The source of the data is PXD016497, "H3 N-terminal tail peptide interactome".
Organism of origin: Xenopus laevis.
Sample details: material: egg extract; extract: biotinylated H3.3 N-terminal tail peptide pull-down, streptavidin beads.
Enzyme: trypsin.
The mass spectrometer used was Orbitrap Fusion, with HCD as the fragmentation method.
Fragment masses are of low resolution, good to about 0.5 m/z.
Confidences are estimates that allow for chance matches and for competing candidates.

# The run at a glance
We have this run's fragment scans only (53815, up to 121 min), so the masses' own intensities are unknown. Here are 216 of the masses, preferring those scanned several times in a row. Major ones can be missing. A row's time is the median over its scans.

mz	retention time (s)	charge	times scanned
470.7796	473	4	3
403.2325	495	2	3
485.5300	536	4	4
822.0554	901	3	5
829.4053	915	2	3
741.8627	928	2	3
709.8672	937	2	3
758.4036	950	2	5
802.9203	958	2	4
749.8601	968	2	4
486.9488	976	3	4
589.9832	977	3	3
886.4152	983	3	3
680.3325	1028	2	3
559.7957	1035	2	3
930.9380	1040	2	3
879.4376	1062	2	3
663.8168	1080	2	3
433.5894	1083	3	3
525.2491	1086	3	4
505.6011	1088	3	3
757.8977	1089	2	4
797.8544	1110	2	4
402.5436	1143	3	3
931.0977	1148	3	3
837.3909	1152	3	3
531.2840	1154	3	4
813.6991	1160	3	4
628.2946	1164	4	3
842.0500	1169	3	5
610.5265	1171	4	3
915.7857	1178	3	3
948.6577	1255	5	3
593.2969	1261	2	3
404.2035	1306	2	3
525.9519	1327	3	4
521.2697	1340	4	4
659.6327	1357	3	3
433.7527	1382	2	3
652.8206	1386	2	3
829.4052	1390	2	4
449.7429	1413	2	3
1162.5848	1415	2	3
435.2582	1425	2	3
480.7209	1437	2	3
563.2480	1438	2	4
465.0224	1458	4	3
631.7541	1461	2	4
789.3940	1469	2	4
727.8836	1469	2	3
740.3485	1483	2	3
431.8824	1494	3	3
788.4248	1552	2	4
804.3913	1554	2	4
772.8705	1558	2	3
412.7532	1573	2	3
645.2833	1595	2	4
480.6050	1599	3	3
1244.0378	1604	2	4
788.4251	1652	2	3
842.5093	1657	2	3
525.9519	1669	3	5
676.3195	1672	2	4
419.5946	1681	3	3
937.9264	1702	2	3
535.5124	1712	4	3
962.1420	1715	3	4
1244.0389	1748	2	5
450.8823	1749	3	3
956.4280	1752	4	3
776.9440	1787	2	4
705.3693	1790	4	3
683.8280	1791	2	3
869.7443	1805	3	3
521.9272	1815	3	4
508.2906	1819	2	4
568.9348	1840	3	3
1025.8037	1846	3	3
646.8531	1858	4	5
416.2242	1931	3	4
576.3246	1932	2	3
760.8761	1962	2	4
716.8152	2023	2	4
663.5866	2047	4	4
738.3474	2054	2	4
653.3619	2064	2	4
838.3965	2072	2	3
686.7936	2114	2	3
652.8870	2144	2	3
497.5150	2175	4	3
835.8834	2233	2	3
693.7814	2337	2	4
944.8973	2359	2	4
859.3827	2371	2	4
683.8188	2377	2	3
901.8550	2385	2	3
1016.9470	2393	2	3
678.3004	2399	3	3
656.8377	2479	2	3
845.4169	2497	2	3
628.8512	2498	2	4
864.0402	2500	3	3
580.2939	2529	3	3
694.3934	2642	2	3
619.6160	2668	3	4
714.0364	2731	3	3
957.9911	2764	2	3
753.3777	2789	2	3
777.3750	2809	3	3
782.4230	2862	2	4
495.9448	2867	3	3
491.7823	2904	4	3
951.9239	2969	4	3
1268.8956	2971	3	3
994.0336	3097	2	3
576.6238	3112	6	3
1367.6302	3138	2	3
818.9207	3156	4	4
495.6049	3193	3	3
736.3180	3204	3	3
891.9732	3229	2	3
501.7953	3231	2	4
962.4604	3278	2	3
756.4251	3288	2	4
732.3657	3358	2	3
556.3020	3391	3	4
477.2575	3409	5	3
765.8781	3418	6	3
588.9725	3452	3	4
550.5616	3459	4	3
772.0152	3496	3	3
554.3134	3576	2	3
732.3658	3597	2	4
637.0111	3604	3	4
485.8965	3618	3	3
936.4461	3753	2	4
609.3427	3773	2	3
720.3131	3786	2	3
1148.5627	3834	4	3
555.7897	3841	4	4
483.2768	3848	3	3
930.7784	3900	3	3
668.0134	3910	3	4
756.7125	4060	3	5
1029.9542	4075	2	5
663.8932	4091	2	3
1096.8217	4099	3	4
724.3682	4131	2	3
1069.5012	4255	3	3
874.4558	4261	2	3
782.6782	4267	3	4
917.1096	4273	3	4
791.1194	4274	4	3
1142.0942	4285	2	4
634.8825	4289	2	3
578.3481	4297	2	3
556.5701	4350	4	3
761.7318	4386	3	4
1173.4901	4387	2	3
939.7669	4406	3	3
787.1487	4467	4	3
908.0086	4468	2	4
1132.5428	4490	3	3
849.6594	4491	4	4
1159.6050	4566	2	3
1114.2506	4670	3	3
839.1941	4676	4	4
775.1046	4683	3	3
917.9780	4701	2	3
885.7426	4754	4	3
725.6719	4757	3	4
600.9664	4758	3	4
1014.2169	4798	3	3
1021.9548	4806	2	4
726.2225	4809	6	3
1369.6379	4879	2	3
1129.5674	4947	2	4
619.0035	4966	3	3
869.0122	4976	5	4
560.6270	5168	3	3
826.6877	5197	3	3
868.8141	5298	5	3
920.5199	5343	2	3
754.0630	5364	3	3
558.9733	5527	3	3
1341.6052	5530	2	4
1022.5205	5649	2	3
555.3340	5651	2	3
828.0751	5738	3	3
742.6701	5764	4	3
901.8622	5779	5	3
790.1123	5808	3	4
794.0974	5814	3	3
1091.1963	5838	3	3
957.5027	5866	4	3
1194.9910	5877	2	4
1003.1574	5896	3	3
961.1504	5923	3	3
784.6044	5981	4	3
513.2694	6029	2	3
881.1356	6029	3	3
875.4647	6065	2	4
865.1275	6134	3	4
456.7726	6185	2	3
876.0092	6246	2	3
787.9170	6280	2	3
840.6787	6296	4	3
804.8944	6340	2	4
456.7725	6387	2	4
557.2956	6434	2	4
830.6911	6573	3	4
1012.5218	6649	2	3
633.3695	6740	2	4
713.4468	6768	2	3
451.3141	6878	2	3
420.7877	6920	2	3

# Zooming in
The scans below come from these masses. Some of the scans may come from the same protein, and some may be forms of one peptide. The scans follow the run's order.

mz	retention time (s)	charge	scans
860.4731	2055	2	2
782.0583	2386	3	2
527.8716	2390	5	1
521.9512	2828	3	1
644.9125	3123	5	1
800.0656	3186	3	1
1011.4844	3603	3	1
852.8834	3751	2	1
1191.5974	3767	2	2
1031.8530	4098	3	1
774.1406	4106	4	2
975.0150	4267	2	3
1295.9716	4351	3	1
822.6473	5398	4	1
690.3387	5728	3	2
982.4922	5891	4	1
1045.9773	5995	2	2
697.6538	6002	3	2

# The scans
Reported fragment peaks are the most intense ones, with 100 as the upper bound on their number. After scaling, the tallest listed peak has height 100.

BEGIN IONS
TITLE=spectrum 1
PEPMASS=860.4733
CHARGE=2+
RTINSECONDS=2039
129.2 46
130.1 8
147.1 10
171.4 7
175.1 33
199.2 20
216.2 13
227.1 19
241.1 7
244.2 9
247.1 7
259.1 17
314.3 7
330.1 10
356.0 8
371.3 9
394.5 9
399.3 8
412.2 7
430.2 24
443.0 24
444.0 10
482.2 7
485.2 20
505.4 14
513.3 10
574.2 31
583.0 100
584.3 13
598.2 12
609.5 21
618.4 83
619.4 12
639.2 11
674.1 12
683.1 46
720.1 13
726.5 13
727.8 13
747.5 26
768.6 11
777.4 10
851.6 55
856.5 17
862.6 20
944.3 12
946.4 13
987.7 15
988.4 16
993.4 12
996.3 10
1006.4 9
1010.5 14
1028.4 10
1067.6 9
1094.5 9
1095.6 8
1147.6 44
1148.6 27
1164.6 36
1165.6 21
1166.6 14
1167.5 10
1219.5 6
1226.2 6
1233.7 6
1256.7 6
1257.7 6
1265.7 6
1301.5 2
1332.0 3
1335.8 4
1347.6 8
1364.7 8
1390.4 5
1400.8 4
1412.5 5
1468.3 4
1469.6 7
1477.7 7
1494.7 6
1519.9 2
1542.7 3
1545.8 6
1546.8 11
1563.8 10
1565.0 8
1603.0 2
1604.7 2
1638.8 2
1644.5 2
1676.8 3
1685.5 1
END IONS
Fragment matches: 175.1: y1 +R | 430.2: y3 +VR | 856.5: y7 | 1010.5: y9 +PG | 1067.6: y10 +G | 1164.6: y11 +P | 583.0: y11^2 | 618.4: y12^2 +A | 1364.7: y13 +E | 683.1: y13^2 | 747.5: y14^2 +E | 227.1: b2 +II | 485.2: b4 +EE | 1545.8: b15 | 314.3: y2-17 | 412.2: y3-18 | 993.4: y9-17 | 1147.6: y11-17 | 609.5: y12-18^2 | 1347.6: y13-17 | 199.2: a2 | 851.6: p-18^2 | 1148.6: y11-17 iso1 | 1165.6: y11 iso1
Rank 1: IIEEAPGPGISPEVRR
Confidence: 0.99
Runners-up: nothing close
Source protein: Methylcrotonoyl-CoA carboxylase subunit alpha, mitochondrial (mccc1.S, Q6GMB7)

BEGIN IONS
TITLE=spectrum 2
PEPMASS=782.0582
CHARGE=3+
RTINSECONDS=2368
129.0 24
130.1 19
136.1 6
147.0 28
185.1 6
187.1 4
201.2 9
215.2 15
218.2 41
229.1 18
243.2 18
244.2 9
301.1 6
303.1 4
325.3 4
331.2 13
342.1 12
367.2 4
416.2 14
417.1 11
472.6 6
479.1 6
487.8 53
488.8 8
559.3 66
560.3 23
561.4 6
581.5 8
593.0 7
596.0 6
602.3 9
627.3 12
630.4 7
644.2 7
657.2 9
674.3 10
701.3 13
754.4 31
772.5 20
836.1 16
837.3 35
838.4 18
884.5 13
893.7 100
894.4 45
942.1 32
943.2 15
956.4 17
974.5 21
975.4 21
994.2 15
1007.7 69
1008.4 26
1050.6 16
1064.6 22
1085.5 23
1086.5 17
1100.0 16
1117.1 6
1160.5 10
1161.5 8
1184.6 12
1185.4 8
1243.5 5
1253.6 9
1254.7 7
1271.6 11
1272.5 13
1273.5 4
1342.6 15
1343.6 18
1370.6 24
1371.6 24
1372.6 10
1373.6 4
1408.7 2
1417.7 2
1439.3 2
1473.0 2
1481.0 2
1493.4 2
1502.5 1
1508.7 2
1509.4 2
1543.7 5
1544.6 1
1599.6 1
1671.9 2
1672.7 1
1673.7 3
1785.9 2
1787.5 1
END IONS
Fragment matches: 147.0: y1 +K | 218.2: y2 +A | 331.2: y3 +I | 559.3: y5 +PM | 674.3: y6 +D | 837.3: y7 +Y | 974.5: y8 +H | 487.8: y8^2 | 1160.5: y10 +SV | 630.4: y11^2 +V | 701.3: y19^3 | 243.2: b2 +IE | 1085.5: b10 | 1184.6: b11 +V | 593.0: b11^2 | 1271.6: b12 +S | 1370.6: b13 +V | 754.4: b14^2 +H | 1785.9: b16 +YD | 893.7: b16^2 | 596.0: b16^3 | 942.1: b17^2 +P | 1007.7: b18^2 +M | 1100.0: b20^2 +IA | 129.0: y1-18 | 657.2: y6-17 | 1543.7: y14-17 | 1253.6: b12-18 | 627.3: b12-18^2 | 884.5: b16-18^2 | 215.2: a2 | 201.2: b4^2 or y2-17 | 836.1: b15^2 or y15-18^2 | 956.4: b9 or y8-18 | 136.1: imm(Y) | 560.3: y5 iso1 | 838.4: y7 iso1 | 1086.5: b10 iso1 | 1161.5: y10 iso1 | 1185.4: b11 iso1 | 1254.7: b12-18 iso1 | 1371.6: b13 iso1 | 1544.6: y14-17 iso1
Rank 1: IETGVRQGDEVSVHYDPMIAK
Confidence: 0.99
Runners-up: nothing close
Source protein: Methylcrotonoyl-CoA carboxylase subunit alpha, mitochondrial (mccc1.S, Q6GMB7)

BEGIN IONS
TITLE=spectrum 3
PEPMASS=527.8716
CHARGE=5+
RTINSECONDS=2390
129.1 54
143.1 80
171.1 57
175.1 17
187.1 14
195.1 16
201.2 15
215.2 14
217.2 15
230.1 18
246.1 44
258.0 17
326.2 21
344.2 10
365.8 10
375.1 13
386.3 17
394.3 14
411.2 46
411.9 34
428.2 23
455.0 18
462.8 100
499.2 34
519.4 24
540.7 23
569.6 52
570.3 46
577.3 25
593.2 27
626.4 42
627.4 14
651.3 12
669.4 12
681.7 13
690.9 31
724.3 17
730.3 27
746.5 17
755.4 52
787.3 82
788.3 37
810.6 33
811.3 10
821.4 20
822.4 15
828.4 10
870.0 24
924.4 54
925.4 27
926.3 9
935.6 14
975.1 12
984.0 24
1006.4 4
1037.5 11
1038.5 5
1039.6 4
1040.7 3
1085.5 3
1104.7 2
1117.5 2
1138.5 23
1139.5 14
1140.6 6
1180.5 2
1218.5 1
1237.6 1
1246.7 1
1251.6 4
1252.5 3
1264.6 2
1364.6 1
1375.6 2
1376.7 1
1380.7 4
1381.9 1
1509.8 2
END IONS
Fragment matches: 175.1: y1 +R | 246.1: y2 +A | 375.1: y3 +E | 593.2: y5 +AF | 730.3: y6 +H | 365.8: y6^2 | 787.3: y7 +G | 394.3: y7^2 | 924.4: y8 +H | 462.8: y8^2 | 1037.5: y9 +L | 519.4: y9^2 | 1138.5: y10 +T | 1251.6: y11 +I | 626.4: y11^2 | 1380.7: y12 +E | 690.9: y12^2 | 755.4: y13^2 +E | 870.0: y15^2 +TQ | 935.6: y16^2 +M | 984.0: y17^2 +P | 171.1: b2 +VA | 428.2: b5 +AGE | 669.4: b7 +KI | 821.4: b23^3 | 746.5: y13-18^2 | 975.1: y17-18^2 | 651.3: b7-18 | 143.1: a2 | 681.7: b19^3 or y12-18^2 | 788.3: y7 iso1 | 925.4: y8 iso1 | 1038.5: y9 iso1 | 1139.5: y10 iso1 | 1252.5: y11 iso1 | 1381.9: y12 iso1
Rank 1: VAAGEKIPMTQEEITLHGHAFEAR
Confidence: 0.99
Runners-up: nothing close
Source protein: Methylcrotonoyl-CoA carboxylase subunit alpha, mitochondrial (mccc1.S, Q6GMB7)

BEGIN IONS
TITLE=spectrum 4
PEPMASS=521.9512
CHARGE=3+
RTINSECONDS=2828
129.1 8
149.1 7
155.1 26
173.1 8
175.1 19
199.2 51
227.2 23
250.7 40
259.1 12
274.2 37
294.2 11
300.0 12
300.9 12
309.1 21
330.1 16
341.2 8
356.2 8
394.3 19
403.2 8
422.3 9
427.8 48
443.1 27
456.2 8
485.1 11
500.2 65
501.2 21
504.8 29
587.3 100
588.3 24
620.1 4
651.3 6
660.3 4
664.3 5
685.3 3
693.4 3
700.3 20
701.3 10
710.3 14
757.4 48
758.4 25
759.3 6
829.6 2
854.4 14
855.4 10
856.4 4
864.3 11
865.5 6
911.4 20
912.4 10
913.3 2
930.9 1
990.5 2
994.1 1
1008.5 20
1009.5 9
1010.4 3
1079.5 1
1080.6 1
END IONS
Compared with scan 1, this peptide measures about 156.10 Da lighter. The peaks in common include that scan's b2, b4 and y1. Moved by the same mass: scan 1's y3 to 274.2 (y2 here), y7 to 700.3 (y6 here), y9 to 854.4 (y8 here), y10 to 911.4 (y9 here), y11 to 1008.5 (y10 here).
Fragment matches: 175.1: y1 +R | 274.2: y2 +V | 403.2: y3 +E | 500.2: y4 +P | 250.7: y4^2 | 587.3: y5 +S | 294.2: y5^2 | 700.3: y6 +I | 757.4: y7 +G | 854.4: y8 +P | 427.8: y8^2 | 911.4: y9 +G | 456.2: y9^2 | 1008.5: y10 +P | 504.8: y10^2 | 1079.5: y11 +A | 227.2: b2 +II | 356.2: b3 +E | 485.1: b4 +E | 710.3: b7 +APG | 864.3: b9 +PG | 990.5: y10-18 | 660.3: y13-18^2 | 199.2: a2 | 501.2: y4 iso1 | 588.3: y5 iso1 | 701.3: y6 iso1 | 758.4: y7 iso1 | 855.4: y8 iso1 | 865.5: b9 iso1 | 912.4: y9 iso1 | 1009.5: y10 iso1
Rank 1: IIEEAPGPGISPEVR
Confidence: 0.99
Runners-up: nothing close
Source protein: Methylcrotonoyl-CoA carboxylase subunit alpha, mitochondrial (mccc1.S, Q6GMB7)

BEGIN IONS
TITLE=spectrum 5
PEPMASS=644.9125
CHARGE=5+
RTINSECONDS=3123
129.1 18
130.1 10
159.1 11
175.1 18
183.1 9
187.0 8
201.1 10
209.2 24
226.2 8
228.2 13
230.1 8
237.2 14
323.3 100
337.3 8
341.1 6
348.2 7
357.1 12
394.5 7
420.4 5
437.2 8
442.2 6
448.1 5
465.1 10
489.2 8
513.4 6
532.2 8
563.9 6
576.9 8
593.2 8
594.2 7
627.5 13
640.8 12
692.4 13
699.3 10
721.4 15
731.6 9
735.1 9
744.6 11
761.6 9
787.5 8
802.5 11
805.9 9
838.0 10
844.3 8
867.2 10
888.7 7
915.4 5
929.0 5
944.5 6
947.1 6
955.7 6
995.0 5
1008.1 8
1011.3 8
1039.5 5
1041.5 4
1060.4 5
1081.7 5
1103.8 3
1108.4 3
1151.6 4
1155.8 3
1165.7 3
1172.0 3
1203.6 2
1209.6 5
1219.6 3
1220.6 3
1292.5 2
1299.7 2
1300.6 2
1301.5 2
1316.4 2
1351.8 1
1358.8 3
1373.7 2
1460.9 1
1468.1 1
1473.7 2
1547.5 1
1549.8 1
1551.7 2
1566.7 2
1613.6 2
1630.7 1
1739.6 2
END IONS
Fragment matches: 175.1: y1 +R | 230.1: y3^2 +QR | 323.3: y5^2 +SV | 802.5: y12^2 | 944.5: y15^2 +NAV | 1041.5: y17^2 +HG | 237.2: b2 +HV | 465.1: b4 +EV | 593.2: b5 +Q | 692.4: b6 +V | 420.4: b7^2 +F | 442.2: y3-17 | 627.5: y5-18 | 348.2: b3-18 | 209.2: a2 | 437.2: a4
Rank 1: HVEVQVFGDQHGNAVYLFERDC(+31.99)SVQRR
Confidence: 0.80
Runners-up: nothing close
Source protein: Methylcrotonoyl-CoA carboxylase subunit alpha, mitochondrial (mccc1.S, Q6GMB7), if the peptide is right

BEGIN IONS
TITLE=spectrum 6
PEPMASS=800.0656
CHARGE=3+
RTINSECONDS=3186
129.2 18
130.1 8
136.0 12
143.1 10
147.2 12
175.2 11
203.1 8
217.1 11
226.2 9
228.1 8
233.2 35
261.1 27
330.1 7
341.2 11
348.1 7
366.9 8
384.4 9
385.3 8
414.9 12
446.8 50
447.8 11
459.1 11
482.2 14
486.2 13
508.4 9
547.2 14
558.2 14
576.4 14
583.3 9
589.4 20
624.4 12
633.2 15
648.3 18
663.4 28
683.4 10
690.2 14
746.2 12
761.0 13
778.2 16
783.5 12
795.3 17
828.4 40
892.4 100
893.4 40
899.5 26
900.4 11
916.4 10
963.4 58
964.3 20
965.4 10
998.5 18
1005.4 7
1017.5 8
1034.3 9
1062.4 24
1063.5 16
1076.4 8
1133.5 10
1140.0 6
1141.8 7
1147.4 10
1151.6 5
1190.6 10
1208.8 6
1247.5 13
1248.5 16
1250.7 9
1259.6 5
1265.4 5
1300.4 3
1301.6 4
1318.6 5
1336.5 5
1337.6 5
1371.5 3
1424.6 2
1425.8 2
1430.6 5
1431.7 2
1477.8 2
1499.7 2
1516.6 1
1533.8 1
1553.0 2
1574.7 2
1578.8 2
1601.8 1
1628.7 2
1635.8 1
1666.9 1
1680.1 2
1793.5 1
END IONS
Fragment matches: 147.2: y1 +K | 547.2: y5 | 648.3: y6 +T | 795.3: y7 +M(+15.99) | 892.4: y8 +P | 446.8: y8^2 | 963.4: y9 +A | 482.2: y9^2 | 1133.5: y11 +AV | 1190.6: y12 +G | 1533.8: y16 | 261.1: b2 +FL | 348.1: b3 +S | 576.4: b5 +EV | 663.4: b6 +S | 1151.6: b11 | 1208.8: b12 +G | 1265.4: b13 +G | 633.2: b13^2 | 1336.5: b14 +A | 129.2: y1-18 | 330.1: b3-18 | 459.1: b4-18 | 558.2: b5-18 | 746.2: b7-18 | 1318.6: b14-18 | 233.2: a2 | 624.4: y13^2 or b13-18^2 | 1062.4: y10 or b22^2 | 1247.5: y13 or b13-18 | 893.4: y8 iso1 | 964.3: y9 iso1 | 1337.6: b14 iso1
Rank 1: FLSEVSTTGTQGGAVAPM(+15.99)TGTIEK
Confidence: 0.99
Runners-up: nothing close
Source protein: Methylcrotonoyl-CoA carboxylase subunit alpha, mitochondrial (mccc1.S, Q6GMB7)

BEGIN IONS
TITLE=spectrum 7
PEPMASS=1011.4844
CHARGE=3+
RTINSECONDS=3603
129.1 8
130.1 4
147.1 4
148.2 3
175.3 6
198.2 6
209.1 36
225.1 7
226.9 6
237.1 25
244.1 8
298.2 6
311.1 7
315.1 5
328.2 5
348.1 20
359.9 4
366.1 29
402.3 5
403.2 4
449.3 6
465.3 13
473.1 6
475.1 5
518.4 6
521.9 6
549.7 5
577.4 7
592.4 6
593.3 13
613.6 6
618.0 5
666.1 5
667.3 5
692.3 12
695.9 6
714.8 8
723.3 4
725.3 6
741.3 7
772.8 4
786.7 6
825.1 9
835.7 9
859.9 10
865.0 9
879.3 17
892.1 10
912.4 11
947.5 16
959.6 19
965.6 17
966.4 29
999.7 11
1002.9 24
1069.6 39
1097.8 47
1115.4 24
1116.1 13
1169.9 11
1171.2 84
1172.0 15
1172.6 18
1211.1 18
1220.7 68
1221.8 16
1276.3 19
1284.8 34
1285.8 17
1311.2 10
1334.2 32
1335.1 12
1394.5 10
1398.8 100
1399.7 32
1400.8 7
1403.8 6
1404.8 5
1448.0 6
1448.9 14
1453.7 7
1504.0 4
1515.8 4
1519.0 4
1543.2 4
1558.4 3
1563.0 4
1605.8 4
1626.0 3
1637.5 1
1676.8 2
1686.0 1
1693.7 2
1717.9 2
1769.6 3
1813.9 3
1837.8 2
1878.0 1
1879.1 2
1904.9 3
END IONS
Fragment matches: 175.3: y1 +R | 402.3: y3 +VQ | 592.4: y5 +CS | 1097.8: y19^2 | 1171.2: y20^2 +F | 1220.7: y21^2 +V | 1284.8: y22^2 +Q | 1334.2: y23^2 +V | 1398.8: y24^2 +E | 1448.0: y25^2 +V | 237.1: b2 +HV | 366.1: b3 +E | 465.3: b4 +V | 593.3: b5 +Q | 692.3: b6 +V | 348.1: b3-18 | 209.1: a2 | 879.3: y15^2 or b8-17 | 947.5: y16^2 or b17^2 | 1002.9: y17-18^2 or y17-17^2
Rank 1: HVEVQVFGDQHGNAVYLFERDCSVQR
Confidence: 0.99
Runners-up: nothing close
Source protein: Methylcrotonoyl-CoA carboxylase subunit alpha, mitochondrial (mccc1.S, Q6GMB7)

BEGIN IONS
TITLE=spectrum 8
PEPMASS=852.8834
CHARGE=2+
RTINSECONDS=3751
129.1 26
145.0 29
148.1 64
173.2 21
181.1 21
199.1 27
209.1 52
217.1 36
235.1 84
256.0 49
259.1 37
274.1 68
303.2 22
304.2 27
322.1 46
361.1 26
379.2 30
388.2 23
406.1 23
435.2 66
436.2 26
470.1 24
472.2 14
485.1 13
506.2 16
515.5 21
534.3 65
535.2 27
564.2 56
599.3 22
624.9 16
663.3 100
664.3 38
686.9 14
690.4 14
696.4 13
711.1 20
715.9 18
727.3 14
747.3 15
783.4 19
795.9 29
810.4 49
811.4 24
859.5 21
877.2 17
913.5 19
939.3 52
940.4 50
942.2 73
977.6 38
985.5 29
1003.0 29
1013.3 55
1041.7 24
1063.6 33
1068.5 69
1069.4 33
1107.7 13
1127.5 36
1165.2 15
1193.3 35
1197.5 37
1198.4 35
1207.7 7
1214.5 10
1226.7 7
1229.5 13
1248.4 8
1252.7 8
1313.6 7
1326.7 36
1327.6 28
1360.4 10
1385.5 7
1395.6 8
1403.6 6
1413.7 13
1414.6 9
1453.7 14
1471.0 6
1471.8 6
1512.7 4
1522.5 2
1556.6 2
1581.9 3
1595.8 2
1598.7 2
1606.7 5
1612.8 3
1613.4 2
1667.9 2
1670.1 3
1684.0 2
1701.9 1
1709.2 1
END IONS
Fragment matches: 148.1: y1 +E | 235.1: y2 +S | 379.2: y4 +SG | 209.1: b2 +HA | 322.1: b3 +I | 435.2: b4 +L | 534.3: b5 +V | 663.3: b6 +E | 810.4: b7 +F | 939.3: b8 +E | 1068.5: b9 +E | 1197.5: b10 +E | 599.3: b10^2 | 1326.7: b11 +E | 1413.7: b12 +S | 217.1: y2-18 | 274.1: y3-18 | 361.1: y4-18 | 304.2: b3-18 | 1395.6: b12-18 | 181.1: a2 | 436.2: b4 iso1 | 535.2: b5 iso1 | 664.3: b6 iso1 | 811.4: b7 iso1 | 1069.4: b9 iso1 | 1198.4: b10 iso1 | 1327.6: b11 iso1 | 1414.6: b12 iso1
Rank 1: HAILVEFEEEESGSE
Confidence: 0.99
Runners-up: nothing close
Source protein: Methylcrotonoyl-CoA carboxylase subunit alpha, mitochondrial (mccc1.S, Q6GMB7)

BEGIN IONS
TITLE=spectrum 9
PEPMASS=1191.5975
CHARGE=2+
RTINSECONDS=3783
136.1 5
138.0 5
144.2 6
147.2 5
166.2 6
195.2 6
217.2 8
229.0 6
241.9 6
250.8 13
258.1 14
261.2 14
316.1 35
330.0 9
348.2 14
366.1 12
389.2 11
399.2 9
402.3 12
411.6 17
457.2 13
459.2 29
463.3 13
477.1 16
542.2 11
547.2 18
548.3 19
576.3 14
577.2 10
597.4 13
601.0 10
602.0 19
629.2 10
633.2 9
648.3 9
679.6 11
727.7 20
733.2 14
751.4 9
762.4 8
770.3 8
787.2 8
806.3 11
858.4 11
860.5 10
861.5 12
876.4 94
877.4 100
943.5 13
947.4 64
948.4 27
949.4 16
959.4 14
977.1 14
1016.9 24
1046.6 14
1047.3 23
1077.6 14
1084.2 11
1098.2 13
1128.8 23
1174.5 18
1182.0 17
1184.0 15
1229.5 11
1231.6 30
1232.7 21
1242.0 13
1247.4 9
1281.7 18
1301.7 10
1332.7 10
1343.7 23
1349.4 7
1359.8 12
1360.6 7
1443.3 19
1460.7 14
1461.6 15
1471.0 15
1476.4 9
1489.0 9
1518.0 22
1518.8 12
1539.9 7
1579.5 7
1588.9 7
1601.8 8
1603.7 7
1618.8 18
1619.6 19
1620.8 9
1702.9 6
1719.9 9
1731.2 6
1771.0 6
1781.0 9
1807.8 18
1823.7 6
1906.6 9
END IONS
Compared with scan 6, this peptide measures about 15.99 Da lighter. Shared peaks include that scan's b2, b3, b5, y1, y5 and y6. Moved by the same mass: scan 6's y8 to 876.4, y9 to 947.4, y12 to 1174.5.
Fragment matches: 147.2: y1 +K | 389.2: y3 +IE | 547.2: y5 +GT | 648.3: y6 +T | 876.4: y8 +PM | 947.4: y9 +A | 1046.6: y10 +V | 1174.5: y12 +GA | 1231.6: y13 +G | 1359.8: y14 +Q | 1460.7: y15 +T | 1618.8: y17 +TG | 1719.9: y18 +T | 860.5: y18^2 | 261.2: b2 +FL | 348.2: b3 +S | 477.1: b4 +E | 576.3: b5 +V | 1603.7: b17 | 258.1: y2-18 | 762.4: y7-17 | 858.4: y8-18 | 1601.8: y17-17 | 1702.9: y18-17 | 459.2: b4-18 | 548.3: a5 | 1807.8: a19 | 948.4: y9 iso1 | 1232.7: y13 iso1 | 1360.6: y14 iso1 | 1461.6: y15 iso1 | 1619.6: y17 iso1
Rank 1: FLSEVSTTGTQGGAVAPMTGTIEK
Confidence: 0.99
Runners-up: nothing close
Source protein: Methylcrotonoyl-CoA carboxylase subunit alpha, mitochondrial (mccc1.S, Q6GMB7)

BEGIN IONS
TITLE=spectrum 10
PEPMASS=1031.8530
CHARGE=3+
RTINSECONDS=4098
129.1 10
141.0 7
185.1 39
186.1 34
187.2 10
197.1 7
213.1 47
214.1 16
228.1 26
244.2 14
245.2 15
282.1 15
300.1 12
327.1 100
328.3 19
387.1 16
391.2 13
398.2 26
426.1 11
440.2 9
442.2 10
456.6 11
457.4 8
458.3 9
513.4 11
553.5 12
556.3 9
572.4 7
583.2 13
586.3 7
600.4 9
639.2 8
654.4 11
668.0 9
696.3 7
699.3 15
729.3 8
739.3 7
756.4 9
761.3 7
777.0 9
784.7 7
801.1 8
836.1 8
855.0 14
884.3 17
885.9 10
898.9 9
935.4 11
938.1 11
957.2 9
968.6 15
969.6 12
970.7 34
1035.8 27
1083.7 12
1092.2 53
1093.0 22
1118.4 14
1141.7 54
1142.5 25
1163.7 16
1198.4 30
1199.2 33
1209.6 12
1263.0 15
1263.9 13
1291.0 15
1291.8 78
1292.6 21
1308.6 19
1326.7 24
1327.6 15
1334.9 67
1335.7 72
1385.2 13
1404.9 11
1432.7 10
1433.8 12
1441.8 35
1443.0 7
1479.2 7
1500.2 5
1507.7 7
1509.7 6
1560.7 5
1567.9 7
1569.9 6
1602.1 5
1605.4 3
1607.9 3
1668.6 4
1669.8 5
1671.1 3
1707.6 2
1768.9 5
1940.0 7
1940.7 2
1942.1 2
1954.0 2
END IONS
Fragment matches: 244.2: y2 +PK | 1163.7: y11 | 1291.8: y12 +K | 1404.9: y13 +I | 1567.9: y14 +Y | 784.7: y14^2 | 1668.6: y15 +T | 1940.0: y18 +GDV | 970.7: y18^2 | 1092.2: y20^2 +NE | 1141.7: y21^2 +V | 1198.4: y22^2 +L | 1263.0: y23^2 +E | 1334.9: y25^2 +SG | 213.1: b2 +VL | 327.1: b3 +N | 426.1: b4 +V | 513.4: b5 +S | 699.3: b7 +GE | 1326.7: b13 | 129.1: y1-18 | 458.3: y4-17 | 553.5: b6-17 | 1308.6: b13-18 | 1509.7: b15-17 | 957.2: b18-18^2 | 185.1: a2 | 884.3: y16^2 or y25-18^3 | 1292.6: y12 iso1 | 1327.6: b13 iso1
Rank 1: VLNVSGELVNEGDVTYIKCS(-18.01)VNGVM(+15.99)CKPK
Confidence: 0.80
Runners-up: nothing close
Source protein: Methylcrotonoyl-CoA carboxylase subunit alpha, mitochondrial (mccc1.S, Q6GMB7), if the peptide is right

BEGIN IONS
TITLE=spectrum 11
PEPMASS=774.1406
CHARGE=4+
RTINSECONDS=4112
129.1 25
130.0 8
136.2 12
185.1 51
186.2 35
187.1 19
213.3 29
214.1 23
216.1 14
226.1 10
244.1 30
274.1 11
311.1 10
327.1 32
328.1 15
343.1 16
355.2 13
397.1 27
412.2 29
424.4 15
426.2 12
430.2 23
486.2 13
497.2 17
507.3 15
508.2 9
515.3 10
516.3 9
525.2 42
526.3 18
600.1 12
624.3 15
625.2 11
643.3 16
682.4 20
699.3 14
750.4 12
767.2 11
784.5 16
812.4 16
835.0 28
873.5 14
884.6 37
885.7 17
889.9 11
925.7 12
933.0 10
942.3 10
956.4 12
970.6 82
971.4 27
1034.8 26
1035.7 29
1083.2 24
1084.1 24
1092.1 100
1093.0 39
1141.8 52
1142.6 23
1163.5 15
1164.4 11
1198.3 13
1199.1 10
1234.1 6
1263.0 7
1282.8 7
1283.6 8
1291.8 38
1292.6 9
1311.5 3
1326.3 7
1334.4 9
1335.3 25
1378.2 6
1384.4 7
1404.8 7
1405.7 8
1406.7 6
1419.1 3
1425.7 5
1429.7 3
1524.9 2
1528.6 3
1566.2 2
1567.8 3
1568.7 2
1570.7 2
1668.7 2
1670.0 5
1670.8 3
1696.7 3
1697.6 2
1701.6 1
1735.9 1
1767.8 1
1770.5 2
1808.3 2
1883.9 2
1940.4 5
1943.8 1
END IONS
Fragment matches: 244.1: y2 +PK | 1163.5: y11 | 1291.8: y12 +K | 1404.8: y13 +I | 1567.8: y14 +Y | 1668.7: y15 +T | 835.0: y15^2 | 1767.8: y16 +V | 884.6: y16^2 | 942.3: y17^2 +D | 970.6: y18^2 +G | 1092.1: y20^2 +NE | 1141.8: y21^2 +V | 1198.3: y22^2 +L | 1263.0: y23^2 +E | 1384.4: y26^2 +VSG | 213.3: b2 +VL | 327.1: b3 +N | 426.2: b4 +V | 699.3: b7 +SGE | 812.4: b8 +L | 129.1: y1-18 | 226.1: y2-18 | 355.2: y3-17 | 933.0: y17-18^2 | 1083.2: y20-18^2 | 682.4: b7-17 | 185.1: a2 | 784.5: y14^2 or a8 | 136.2: imm(Y) | 1164.4: y11 iso1 | 1292.6: y12 iso1 | 1405.7: y13 iso1 | 1568.7: y14 iso1
Rank 1: VLNVSGELVNEGDVTYIKCS(-18.01)VNGVM(+15.99)CKPK
Confidence: 0.75
Runners-up: nothing close
Source protein: Methylcrotonoyl-CoA carboxylase subunit alpha, mitochondrial (mccc1.S, Q6GMB7), if the peptide is right

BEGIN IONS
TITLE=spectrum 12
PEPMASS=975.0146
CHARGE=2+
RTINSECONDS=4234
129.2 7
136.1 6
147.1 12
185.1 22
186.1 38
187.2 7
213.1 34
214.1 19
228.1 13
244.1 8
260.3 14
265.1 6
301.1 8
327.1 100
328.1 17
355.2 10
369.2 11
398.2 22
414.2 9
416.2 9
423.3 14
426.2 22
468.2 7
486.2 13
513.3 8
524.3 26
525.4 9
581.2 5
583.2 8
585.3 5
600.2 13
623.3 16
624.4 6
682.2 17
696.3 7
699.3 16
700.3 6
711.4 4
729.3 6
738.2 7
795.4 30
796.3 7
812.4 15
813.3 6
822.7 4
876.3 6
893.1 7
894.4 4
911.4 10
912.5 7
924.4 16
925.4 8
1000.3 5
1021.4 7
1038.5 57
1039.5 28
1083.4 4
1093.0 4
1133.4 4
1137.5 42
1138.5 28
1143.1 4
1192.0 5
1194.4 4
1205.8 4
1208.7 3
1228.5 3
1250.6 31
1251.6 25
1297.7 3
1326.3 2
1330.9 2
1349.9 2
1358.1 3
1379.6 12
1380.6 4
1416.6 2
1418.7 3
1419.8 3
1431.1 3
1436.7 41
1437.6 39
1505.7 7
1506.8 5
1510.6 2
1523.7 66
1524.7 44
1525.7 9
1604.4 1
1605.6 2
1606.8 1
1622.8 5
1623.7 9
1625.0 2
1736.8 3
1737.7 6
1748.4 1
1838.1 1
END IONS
Fragment matches: 147.1: y1 +K | 260.3: y2 +I | 423.3: y3 +Y | 524.3: y4 +T | 623.3: y5 +V | 738.2: y6 +D | 924.4: y8 +EG | 1038.5: y9 +N | 1137.5: y10 +V | 1250.6: y11 +L | 1379.6: y12 +E | 1436.7: y13 +G | 1523.7: y14 +S | 1622.8: y15 +V | 1736.8: y16 +N | 213.1: b2 +VL | 327.1: b3 +N | 426.2: b4 +V | 513.3: b5 +S | 699.3: b7 +GE | 812.4: b8 +L | 911.4: b9 +V | 1021.4: y9-17 | 1418.7: y13-18 | 1505.7: y14-18 | 1605.6: y15-17 | 682.2: b7-17 | 894.4: b9-17 | 185.1: a2 | 398.2: a4 | 795.4: y7 or b8-17 | 136.1: imm(Y) | 525.4: y4 iso1 | 624.4: y5 iso1 | 700.3: b7 iso1 | 813.3: b8 iso1 | 912.5: b9 iso1 | 925.4: y8 iso1 | 1039.5: y9 iso1 | 1138.5: y10 iso1 | 1251.6: y11 iso1 | 1380.6: y12 iso1 | 1437.6: y13 iso1 | 1506.8: y14-18 iso1 | 1524.7: y14 iso1 | 1606.8: y15-17 iso1
Rank 1: VLNVSGELVNEGDVTYIK
Confidence: 0.99
Runners-up: nothing close
Source protein: Methylcrotonoyl-CoA carboxylase subunit alpha, mitochondrial (mccc1.S, Q6GMB7)

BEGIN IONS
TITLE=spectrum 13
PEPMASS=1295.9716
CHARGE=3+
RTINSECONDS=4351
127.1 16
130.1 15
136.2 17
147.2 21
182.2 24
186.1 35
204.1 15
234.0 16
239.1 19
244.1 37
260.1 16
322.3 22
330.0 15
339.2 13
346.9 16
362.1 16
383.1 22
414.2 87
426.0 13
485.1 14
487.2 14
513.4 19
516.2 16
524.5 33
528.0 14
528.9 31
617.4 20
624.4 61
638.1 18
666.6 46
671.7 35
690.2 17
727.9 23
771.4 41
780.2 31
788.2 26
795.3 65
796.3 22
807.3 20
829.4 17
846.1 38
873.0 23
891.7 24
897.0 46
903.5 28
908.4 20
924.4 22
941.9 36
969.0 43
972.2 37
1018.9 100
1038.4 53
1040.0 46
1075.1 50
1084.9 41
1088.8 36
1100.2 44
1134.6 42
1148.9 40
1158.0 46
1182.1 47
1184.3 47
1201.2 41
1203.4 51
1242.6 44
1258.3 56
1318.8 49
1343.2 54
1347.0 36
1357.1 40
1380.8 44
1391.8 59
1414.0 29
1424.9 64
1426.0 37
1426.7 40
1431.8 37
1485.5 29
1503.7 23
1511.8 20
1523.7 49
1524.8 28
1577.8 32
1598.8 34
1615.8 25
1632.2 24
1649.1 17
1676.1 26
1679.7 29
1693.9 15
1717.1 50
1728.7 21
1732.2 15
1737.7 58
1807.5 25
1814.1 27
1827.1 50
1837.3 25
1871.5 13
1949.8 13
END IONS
Relative to scan 12, this peptide measures about 1936.88 Da heavier. The peaks in common include that scan's y1, y2, y4, y8, y9 and y14.
Fragment matches: 147.2: y1 +K | 260.1: y2 +I | 524.5: y4 +TY | 795.3: y7 +GDV | 924.4: y8 +E | 1038.4: y9 +N | 690.2: y12^2 +ELV | 1523.7: y14 +SG | 1737.7: y16 +N(+0.98)V | 1949.8: y18 +VL | 1040.0: y19^2 +K | 1347.0: y24^2 | 1615.8: y29^2 | 1679.7: y30^2 +K | 1258.3: y33^3 +HYN | 414.2: b3 +IHY | 528.0: b4 +N | 771.4: b6 +KD | 1693.9: b14 | 969.0: b16^2 +DK | 1018.9: b17^2 +V | 1075.1: b18^2 +L | 1182.1: b20^2 +N(+0.98)V | 1318.8: b23^2 +SGE | 1424.9: b25^2 +LV | 1632.2: b29^2 | 1732.2: b31^2 +VT | 1814.1: b32^2 +Y | 130.1: y1-17 | 638.1: b5-18 | 136.2: imm(Y) | 796.3: y7 iso1 | 1524.8: y14 iso1
Rank 1: IHYNKDGSYDMQIQDKVLN(+0.98)VSGELVNEGDVTYIK
Confidence: 0.60
Runners-up: IHYNKDGSYDMQIQDKVLNVSGELVNEGDVTYIK selected as M+1 [0.10]; IHYNKDGSYDMQIQ(+0.98)DKVLNVSGELVNEGDVTYIK [0.10]; IHYNKDGSYDMQ(+0.98)IQDKVLNVSGELVNEGDVTYIK [0.05]
Source protein: Methylcrotonoyl-CoA carboxylase subunit alpha, mitochondrial (mccc1.S, Q6GMB7)

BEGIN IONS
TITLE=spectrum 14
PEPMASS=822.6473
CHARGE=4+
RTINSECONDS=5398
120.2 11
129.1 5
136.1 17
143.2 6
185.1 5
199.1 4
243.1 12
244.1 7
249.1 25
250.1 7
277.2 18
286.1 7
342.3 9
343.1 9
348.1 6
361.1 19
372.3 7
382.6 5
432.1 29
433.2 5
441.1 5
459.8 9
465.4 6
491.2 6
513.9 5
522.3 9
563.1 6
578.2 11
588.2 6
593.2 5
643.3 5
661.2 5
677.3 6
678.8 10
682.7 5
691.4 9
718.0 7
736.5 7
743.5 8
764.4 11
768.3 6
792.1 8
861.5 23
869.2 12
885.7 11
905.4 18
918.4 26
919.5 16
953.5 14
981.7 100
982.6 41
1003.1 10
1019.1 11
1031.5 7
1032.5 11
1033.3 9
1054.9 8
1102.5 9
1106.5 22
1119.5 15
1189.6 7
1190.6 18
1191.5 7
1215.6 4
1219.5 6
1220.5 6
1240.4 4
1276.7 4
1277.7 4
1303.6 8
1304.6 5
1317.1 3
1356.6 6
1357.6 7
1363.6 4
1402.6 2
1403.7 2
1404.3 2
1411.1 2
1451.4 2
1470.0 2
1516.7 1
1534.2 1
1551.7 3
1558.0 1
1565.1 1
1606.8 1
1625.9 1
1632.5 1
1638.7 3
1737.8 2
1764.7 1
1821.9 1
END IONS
Fragment matches: 522.3: y4 | 1106.5: y10 | 1219.5: y11 +L | 1356.6: y12 +H | 678.8: y12^2 | 792.1: y14^2 +LL | 869.2: y16^2 +GP | 981.7: y19^2 +PGA | 1054.9: y20^2 +M(+15.99) | 277.2: b2 +IY | 348.1: b3 +A | 1032.5: b9 | 1551.7: b14 | 1119.5: y21-18^2 | 1317.1: b25-18^2 | 249.1: a2 | 459.8: y8^2 or b8^2 | 918.4: y8 or b8 | 120.2: imm(F) | 136.1: imm(Y) | 1033.3: b9 iso1
Rank 1: IYAEDPDNNFM(+15.99)PGAGPLLHLSTPPSDVFTR
Confidence: 0.99
Runners-up: nothing close
Source protein: Methylcrotonoyl-CoA carboxylase subunit alpha, mitochondrial (mccc1.S, Q6GMB7)

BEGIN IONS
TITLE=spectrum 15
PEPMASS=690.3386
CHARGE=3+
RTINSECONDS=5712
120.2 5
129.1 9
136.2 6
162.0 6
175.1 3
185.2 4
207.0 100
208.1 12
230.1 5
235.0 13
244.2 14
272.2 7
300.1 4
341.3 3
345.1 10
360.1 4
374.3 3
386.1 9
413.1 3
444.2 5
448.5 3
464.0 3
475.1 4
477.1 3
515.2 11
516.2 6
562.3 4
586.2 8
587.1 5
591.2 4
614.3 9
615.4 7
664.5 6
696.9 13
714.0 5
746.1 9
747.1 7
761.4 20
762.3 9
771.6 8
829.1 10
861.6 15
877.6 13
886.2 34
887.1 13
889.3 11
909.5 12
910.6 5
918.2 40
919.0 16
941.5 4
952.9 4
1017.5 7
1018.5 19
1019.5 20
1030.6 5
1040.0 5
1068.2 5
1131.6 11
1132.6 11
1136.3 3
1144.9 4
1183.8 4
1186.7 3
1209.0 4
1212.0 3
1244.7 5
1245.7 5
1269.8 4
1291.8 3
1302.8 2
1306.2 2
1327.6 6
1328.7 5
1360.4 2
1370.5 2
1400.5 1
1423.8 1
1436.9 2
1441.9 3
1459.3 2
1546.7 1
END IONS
Fragment matches: 175.1: y1 +R | 272.2: y2 +P | 386.1: y3 +N | 515.2: y4 +E | 614.3: y5 +V | 761.4: y6 +F | 889.3: y7 +K | 1018.5: y8 +E | 1131.6: y9 +I | 1244.7: y10 +L | 696.9: y11^2 +M(+15.99) | 746.1: y12^2 +V | 918.2: y15^2 +NDD | 235.0: b2 +SF | 464.0: b4 +ND | 207.0: a2 | 762.3: y6 iso1
Rank 1: SFNDDVM(+15.99)LIEKFVENPR
Confidence: 0.99
Runners-up: nothing close
Source protein: Methylcrotonoyl-CoA carboxylase subunit alpha, mitochondrial (mccc1.S, Q6GMB7)

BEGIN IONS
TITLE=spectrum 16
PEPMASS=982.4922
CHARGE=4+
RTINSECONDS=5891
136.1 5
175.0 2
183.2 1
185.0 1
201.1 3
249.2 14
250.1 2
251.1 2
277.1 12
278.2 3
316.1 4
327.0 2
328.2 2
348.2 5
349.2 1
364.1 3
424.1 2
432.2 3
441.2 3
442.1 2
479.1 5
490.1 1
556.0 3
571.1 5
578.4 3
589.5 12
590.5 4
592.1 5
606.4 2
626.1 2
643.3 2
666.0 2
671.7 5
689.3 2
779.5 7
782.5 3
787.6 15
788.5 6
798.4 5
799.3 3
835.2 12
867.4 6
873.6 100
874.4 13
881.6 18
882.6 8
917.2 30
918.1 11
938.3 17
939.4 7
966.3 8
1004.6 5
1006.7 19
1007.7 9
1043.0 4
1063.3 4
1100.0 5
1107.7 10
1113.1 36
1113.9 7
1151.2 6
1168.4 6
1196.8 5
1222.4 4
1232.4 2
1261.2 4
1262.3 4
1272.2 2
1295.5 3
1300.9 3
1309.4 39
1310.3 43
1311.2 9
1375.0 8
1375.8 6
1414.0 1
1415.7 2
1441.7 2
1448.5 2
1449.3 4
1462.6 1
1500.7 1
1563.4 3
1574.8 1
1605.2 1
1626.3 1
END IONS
Fragment matches: 175.0: y1 +R | 432.2: y4 +TGV | 589.5: y10^2 | 881.6: y16^2 | 938.3: y17^2 +L | 1006.7: y18^2 +H | 1196.8: y22^2 | 1309.4: y25^2 +PGA | 873.6: y25^3 | 277.1: b2 +IY | 348.2: b3 +A | 592.1: b5 +ED | 1310.3: b11 | 787.6: y14^2 or b15-18^2 | 835.2: y24-17^3 or y24-18^3 | 1311.2: b11 iso1
Rank 1: IYAEDPDNNFMPGAGPLLHLSTPPSDVFTRIETGVR
Confidence: 0.99
Runners-up: nothing close
Source protein: Methylcrotonoyl-CoA carboxylase subunit alpha, mitochondrial (mccc1.S, Q6GMB7)

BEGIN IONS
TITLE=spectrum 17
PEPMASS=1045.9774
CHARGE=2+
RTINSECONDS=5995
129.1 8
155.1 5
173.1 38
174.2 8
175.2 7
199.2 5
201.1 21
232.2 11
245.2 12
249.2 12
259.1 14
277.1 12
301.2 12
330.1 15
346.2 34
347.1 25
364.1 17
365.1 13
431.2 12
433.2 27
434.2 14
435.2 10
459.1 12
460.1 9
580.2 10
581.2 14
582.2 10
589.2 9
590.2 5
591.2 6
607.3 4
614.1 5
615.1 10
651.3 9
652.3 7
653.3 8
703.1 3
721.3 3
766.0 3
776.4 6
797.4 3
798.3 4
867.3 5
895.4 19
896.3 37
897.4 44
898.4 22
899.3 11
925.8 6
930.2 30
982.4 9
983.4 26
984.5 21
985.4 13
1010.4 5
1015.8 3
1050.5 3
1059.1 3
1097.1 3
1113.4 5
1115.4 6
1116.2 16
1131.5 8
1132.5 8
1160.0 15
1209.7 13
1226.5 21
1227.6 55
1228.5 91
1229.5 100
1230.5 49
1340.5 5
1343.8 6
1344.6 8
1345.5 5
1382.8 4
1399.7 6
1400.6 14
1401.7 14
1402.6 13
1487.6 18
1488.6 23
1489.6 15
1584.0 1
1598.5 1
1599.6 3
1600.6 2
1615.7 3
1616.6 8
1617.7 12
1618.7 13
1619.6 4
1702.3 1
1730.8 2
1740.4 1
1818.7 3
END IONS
Fragment matches: 232.2: y2 +GR | 346.2: y3 +N | 433.2: y4 +S | 580.2: y5 +F | 651.3: y6 +A | 798.3: y7 +F | 895.4: y8 +P | 982.4: y9 +S | 1226.5: y11 +PF | 277.1: b2 +EF | 364.1: b3 +S | 259.1: b2-18 | 459.1: b4-18 | 589.2: b5-17 | 249.2: a2
Rank 1: EFSIESGDPFSPFAFSNGR
Confidence: 0.90
Runners-up: nothing close
Source protein: Methylcrotonoyl-CoA carboxylase subunit alpha, mitochondrial (mccc1.S, Q6GMB7)

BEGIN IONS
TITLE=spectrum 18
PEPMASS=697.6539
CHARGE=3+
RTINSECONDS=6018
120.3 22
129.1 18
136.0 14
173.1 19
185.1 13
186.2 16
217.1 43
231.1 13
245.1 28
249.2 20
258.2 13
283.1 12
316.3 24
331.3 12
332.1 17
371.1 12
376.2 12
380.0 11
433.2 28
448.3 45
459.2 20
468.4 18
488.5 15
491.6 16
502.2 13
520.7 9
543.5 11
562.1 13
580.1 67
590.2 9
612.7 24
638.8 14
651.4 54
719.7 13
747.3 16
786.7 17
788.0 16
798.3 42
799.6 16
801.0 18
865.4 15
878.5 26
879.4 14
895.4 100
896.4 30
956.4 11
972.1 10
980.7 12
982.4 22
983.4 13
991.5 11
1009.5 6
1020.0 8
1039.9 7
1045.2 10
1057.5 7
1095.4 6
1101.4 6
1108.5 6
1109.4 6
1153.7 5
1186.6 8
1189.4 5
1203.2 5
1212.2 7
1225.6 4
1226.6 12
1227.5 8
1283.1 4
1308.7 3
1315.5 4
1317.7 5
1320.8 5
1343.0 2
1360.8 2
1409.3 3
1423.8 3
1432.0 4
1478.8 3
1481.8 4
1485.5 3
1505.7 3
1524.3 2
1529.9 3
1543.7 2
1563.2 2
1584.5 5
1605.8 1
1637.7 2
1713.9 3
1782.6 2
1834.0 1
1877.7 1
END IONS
The same neutral mass as scan 17, at another charge and at about the same time. Shared peaks include that scan's y4, y5, y6, y7, y8, y9 and y11.
Fragment matches: 433.2: y4 | 217.1: y4^2 | 580.1: y5 +F | 651.4: y6 +A | 798.3: y7 +F | 895.4: y8 +P | 448.3: y8^2 | 982.4: y9 +S | 491.6: y9^2 | 1226.6: y11 +PF | 1485.5: y14 +SGD | 865.4: b8 | 1109.4: b10 +PF | 878.5: y8-17 | 459.2: b4-18 | 747.3: b14-18^2 | 249.2: a2 | 590.2: b11-18^2 or b11-17^2 | 638.8: b12-18^2 or b12-17^2 | 879.4: y8-17 iso1 | 896.4: y8 iso1 | 983.4: y9 iso1 | 1227.5: y11 iso1
Rank 1: EFSIESGDPFSPFAFSNGR
Confidence: 0.99
Runners-up: nothing close
Source protein: Methylcrotonoyl-CoA carboxylase subunit alpha, mitochondrial (mccc1.S, Q6GMB7)

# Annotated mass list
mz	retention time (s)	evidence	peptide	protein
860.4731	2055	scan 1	IIEEAPGPGISPEVRR	mccc1.S
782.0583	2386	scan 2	IETGVRQGDEVSVHYDPMIAK	mccc1.S
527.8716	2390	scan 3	VAAGEKIPMTQEEITLHGHAFEAR	mccc1.S
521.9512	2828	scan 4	IIEEAPGPGISPEVR	mccc1.S
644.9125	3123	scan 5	HVEVQVFGDQHGNAVYLFERDC(+31.99)SVQRR (uncertain)	mccc1.S, if the peptide is right
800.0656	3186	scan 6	FLSEVSTTGTQGGAVAPM(+15.99)TGTIEK	mccc1.S
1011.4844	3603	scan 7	HVEVQVFGDQHGNAVYLFERDCSVQR	mccc1.S
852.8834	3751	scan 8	HAILVEFEEEESGSE	mccc1.S
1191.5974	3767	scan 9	FLSEVSTTGTQGGAVAPMTGTIEK	mccc1.S
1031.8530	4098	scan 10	VLNVSGELVNEGDVTYIKCS(-18.01)VNGVM(+15.99)CKPK (uncertain)	mccc1.S, if the peptide is right
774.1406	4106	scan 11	VLNVSGELVNEGDVTYIKCS(-18.01)VNGVM(+15.99)CKPK (uncertain)	mccc1.S, if the peptide is right
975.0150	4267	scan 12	VLNVSGELVNEGDVTYIK	mccc1.S
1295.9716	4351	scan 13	IHYNKDGSYDMQIQDKVLN(+0.98)VSGELVNEGDVTYIK (modification uncertain)	mccc1.S
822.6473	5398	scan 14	IYAEDPDNNFM(+15.99)PGAGPLLHLSTPPSDVFTR	mccc1.S
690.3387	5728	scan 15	SFNDDVM(+15.99)LIEKFVENPR	mccc1.S
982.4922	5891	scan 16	IYAEDPDNNFMPGAGPLLHLSTPPSDVFTRIETGVR	mccc1.S
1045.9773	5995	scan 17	EFSIESGDPFSPFAFSNGR	mccc1.S
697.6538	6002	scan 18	EFSIESGDPFSPFAFSNGR	mccc1.S

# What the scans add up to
- Scans 1, 2, 3, 4, 6, 7, 8, 9, 12, 13, 14, 15, 16, 17 and 18: 13 peptides of Methylcrotonoyl-CoA carboxylase subunit alpha, mitochondrial (mccc1.S, Q6GMB7). These scans cover residues 232-274, 279-294, 356-430, 519-537, 560-593, 630-653 and 702-716 of its 716 residues. Scans 5, 10 and 11 may belong here too.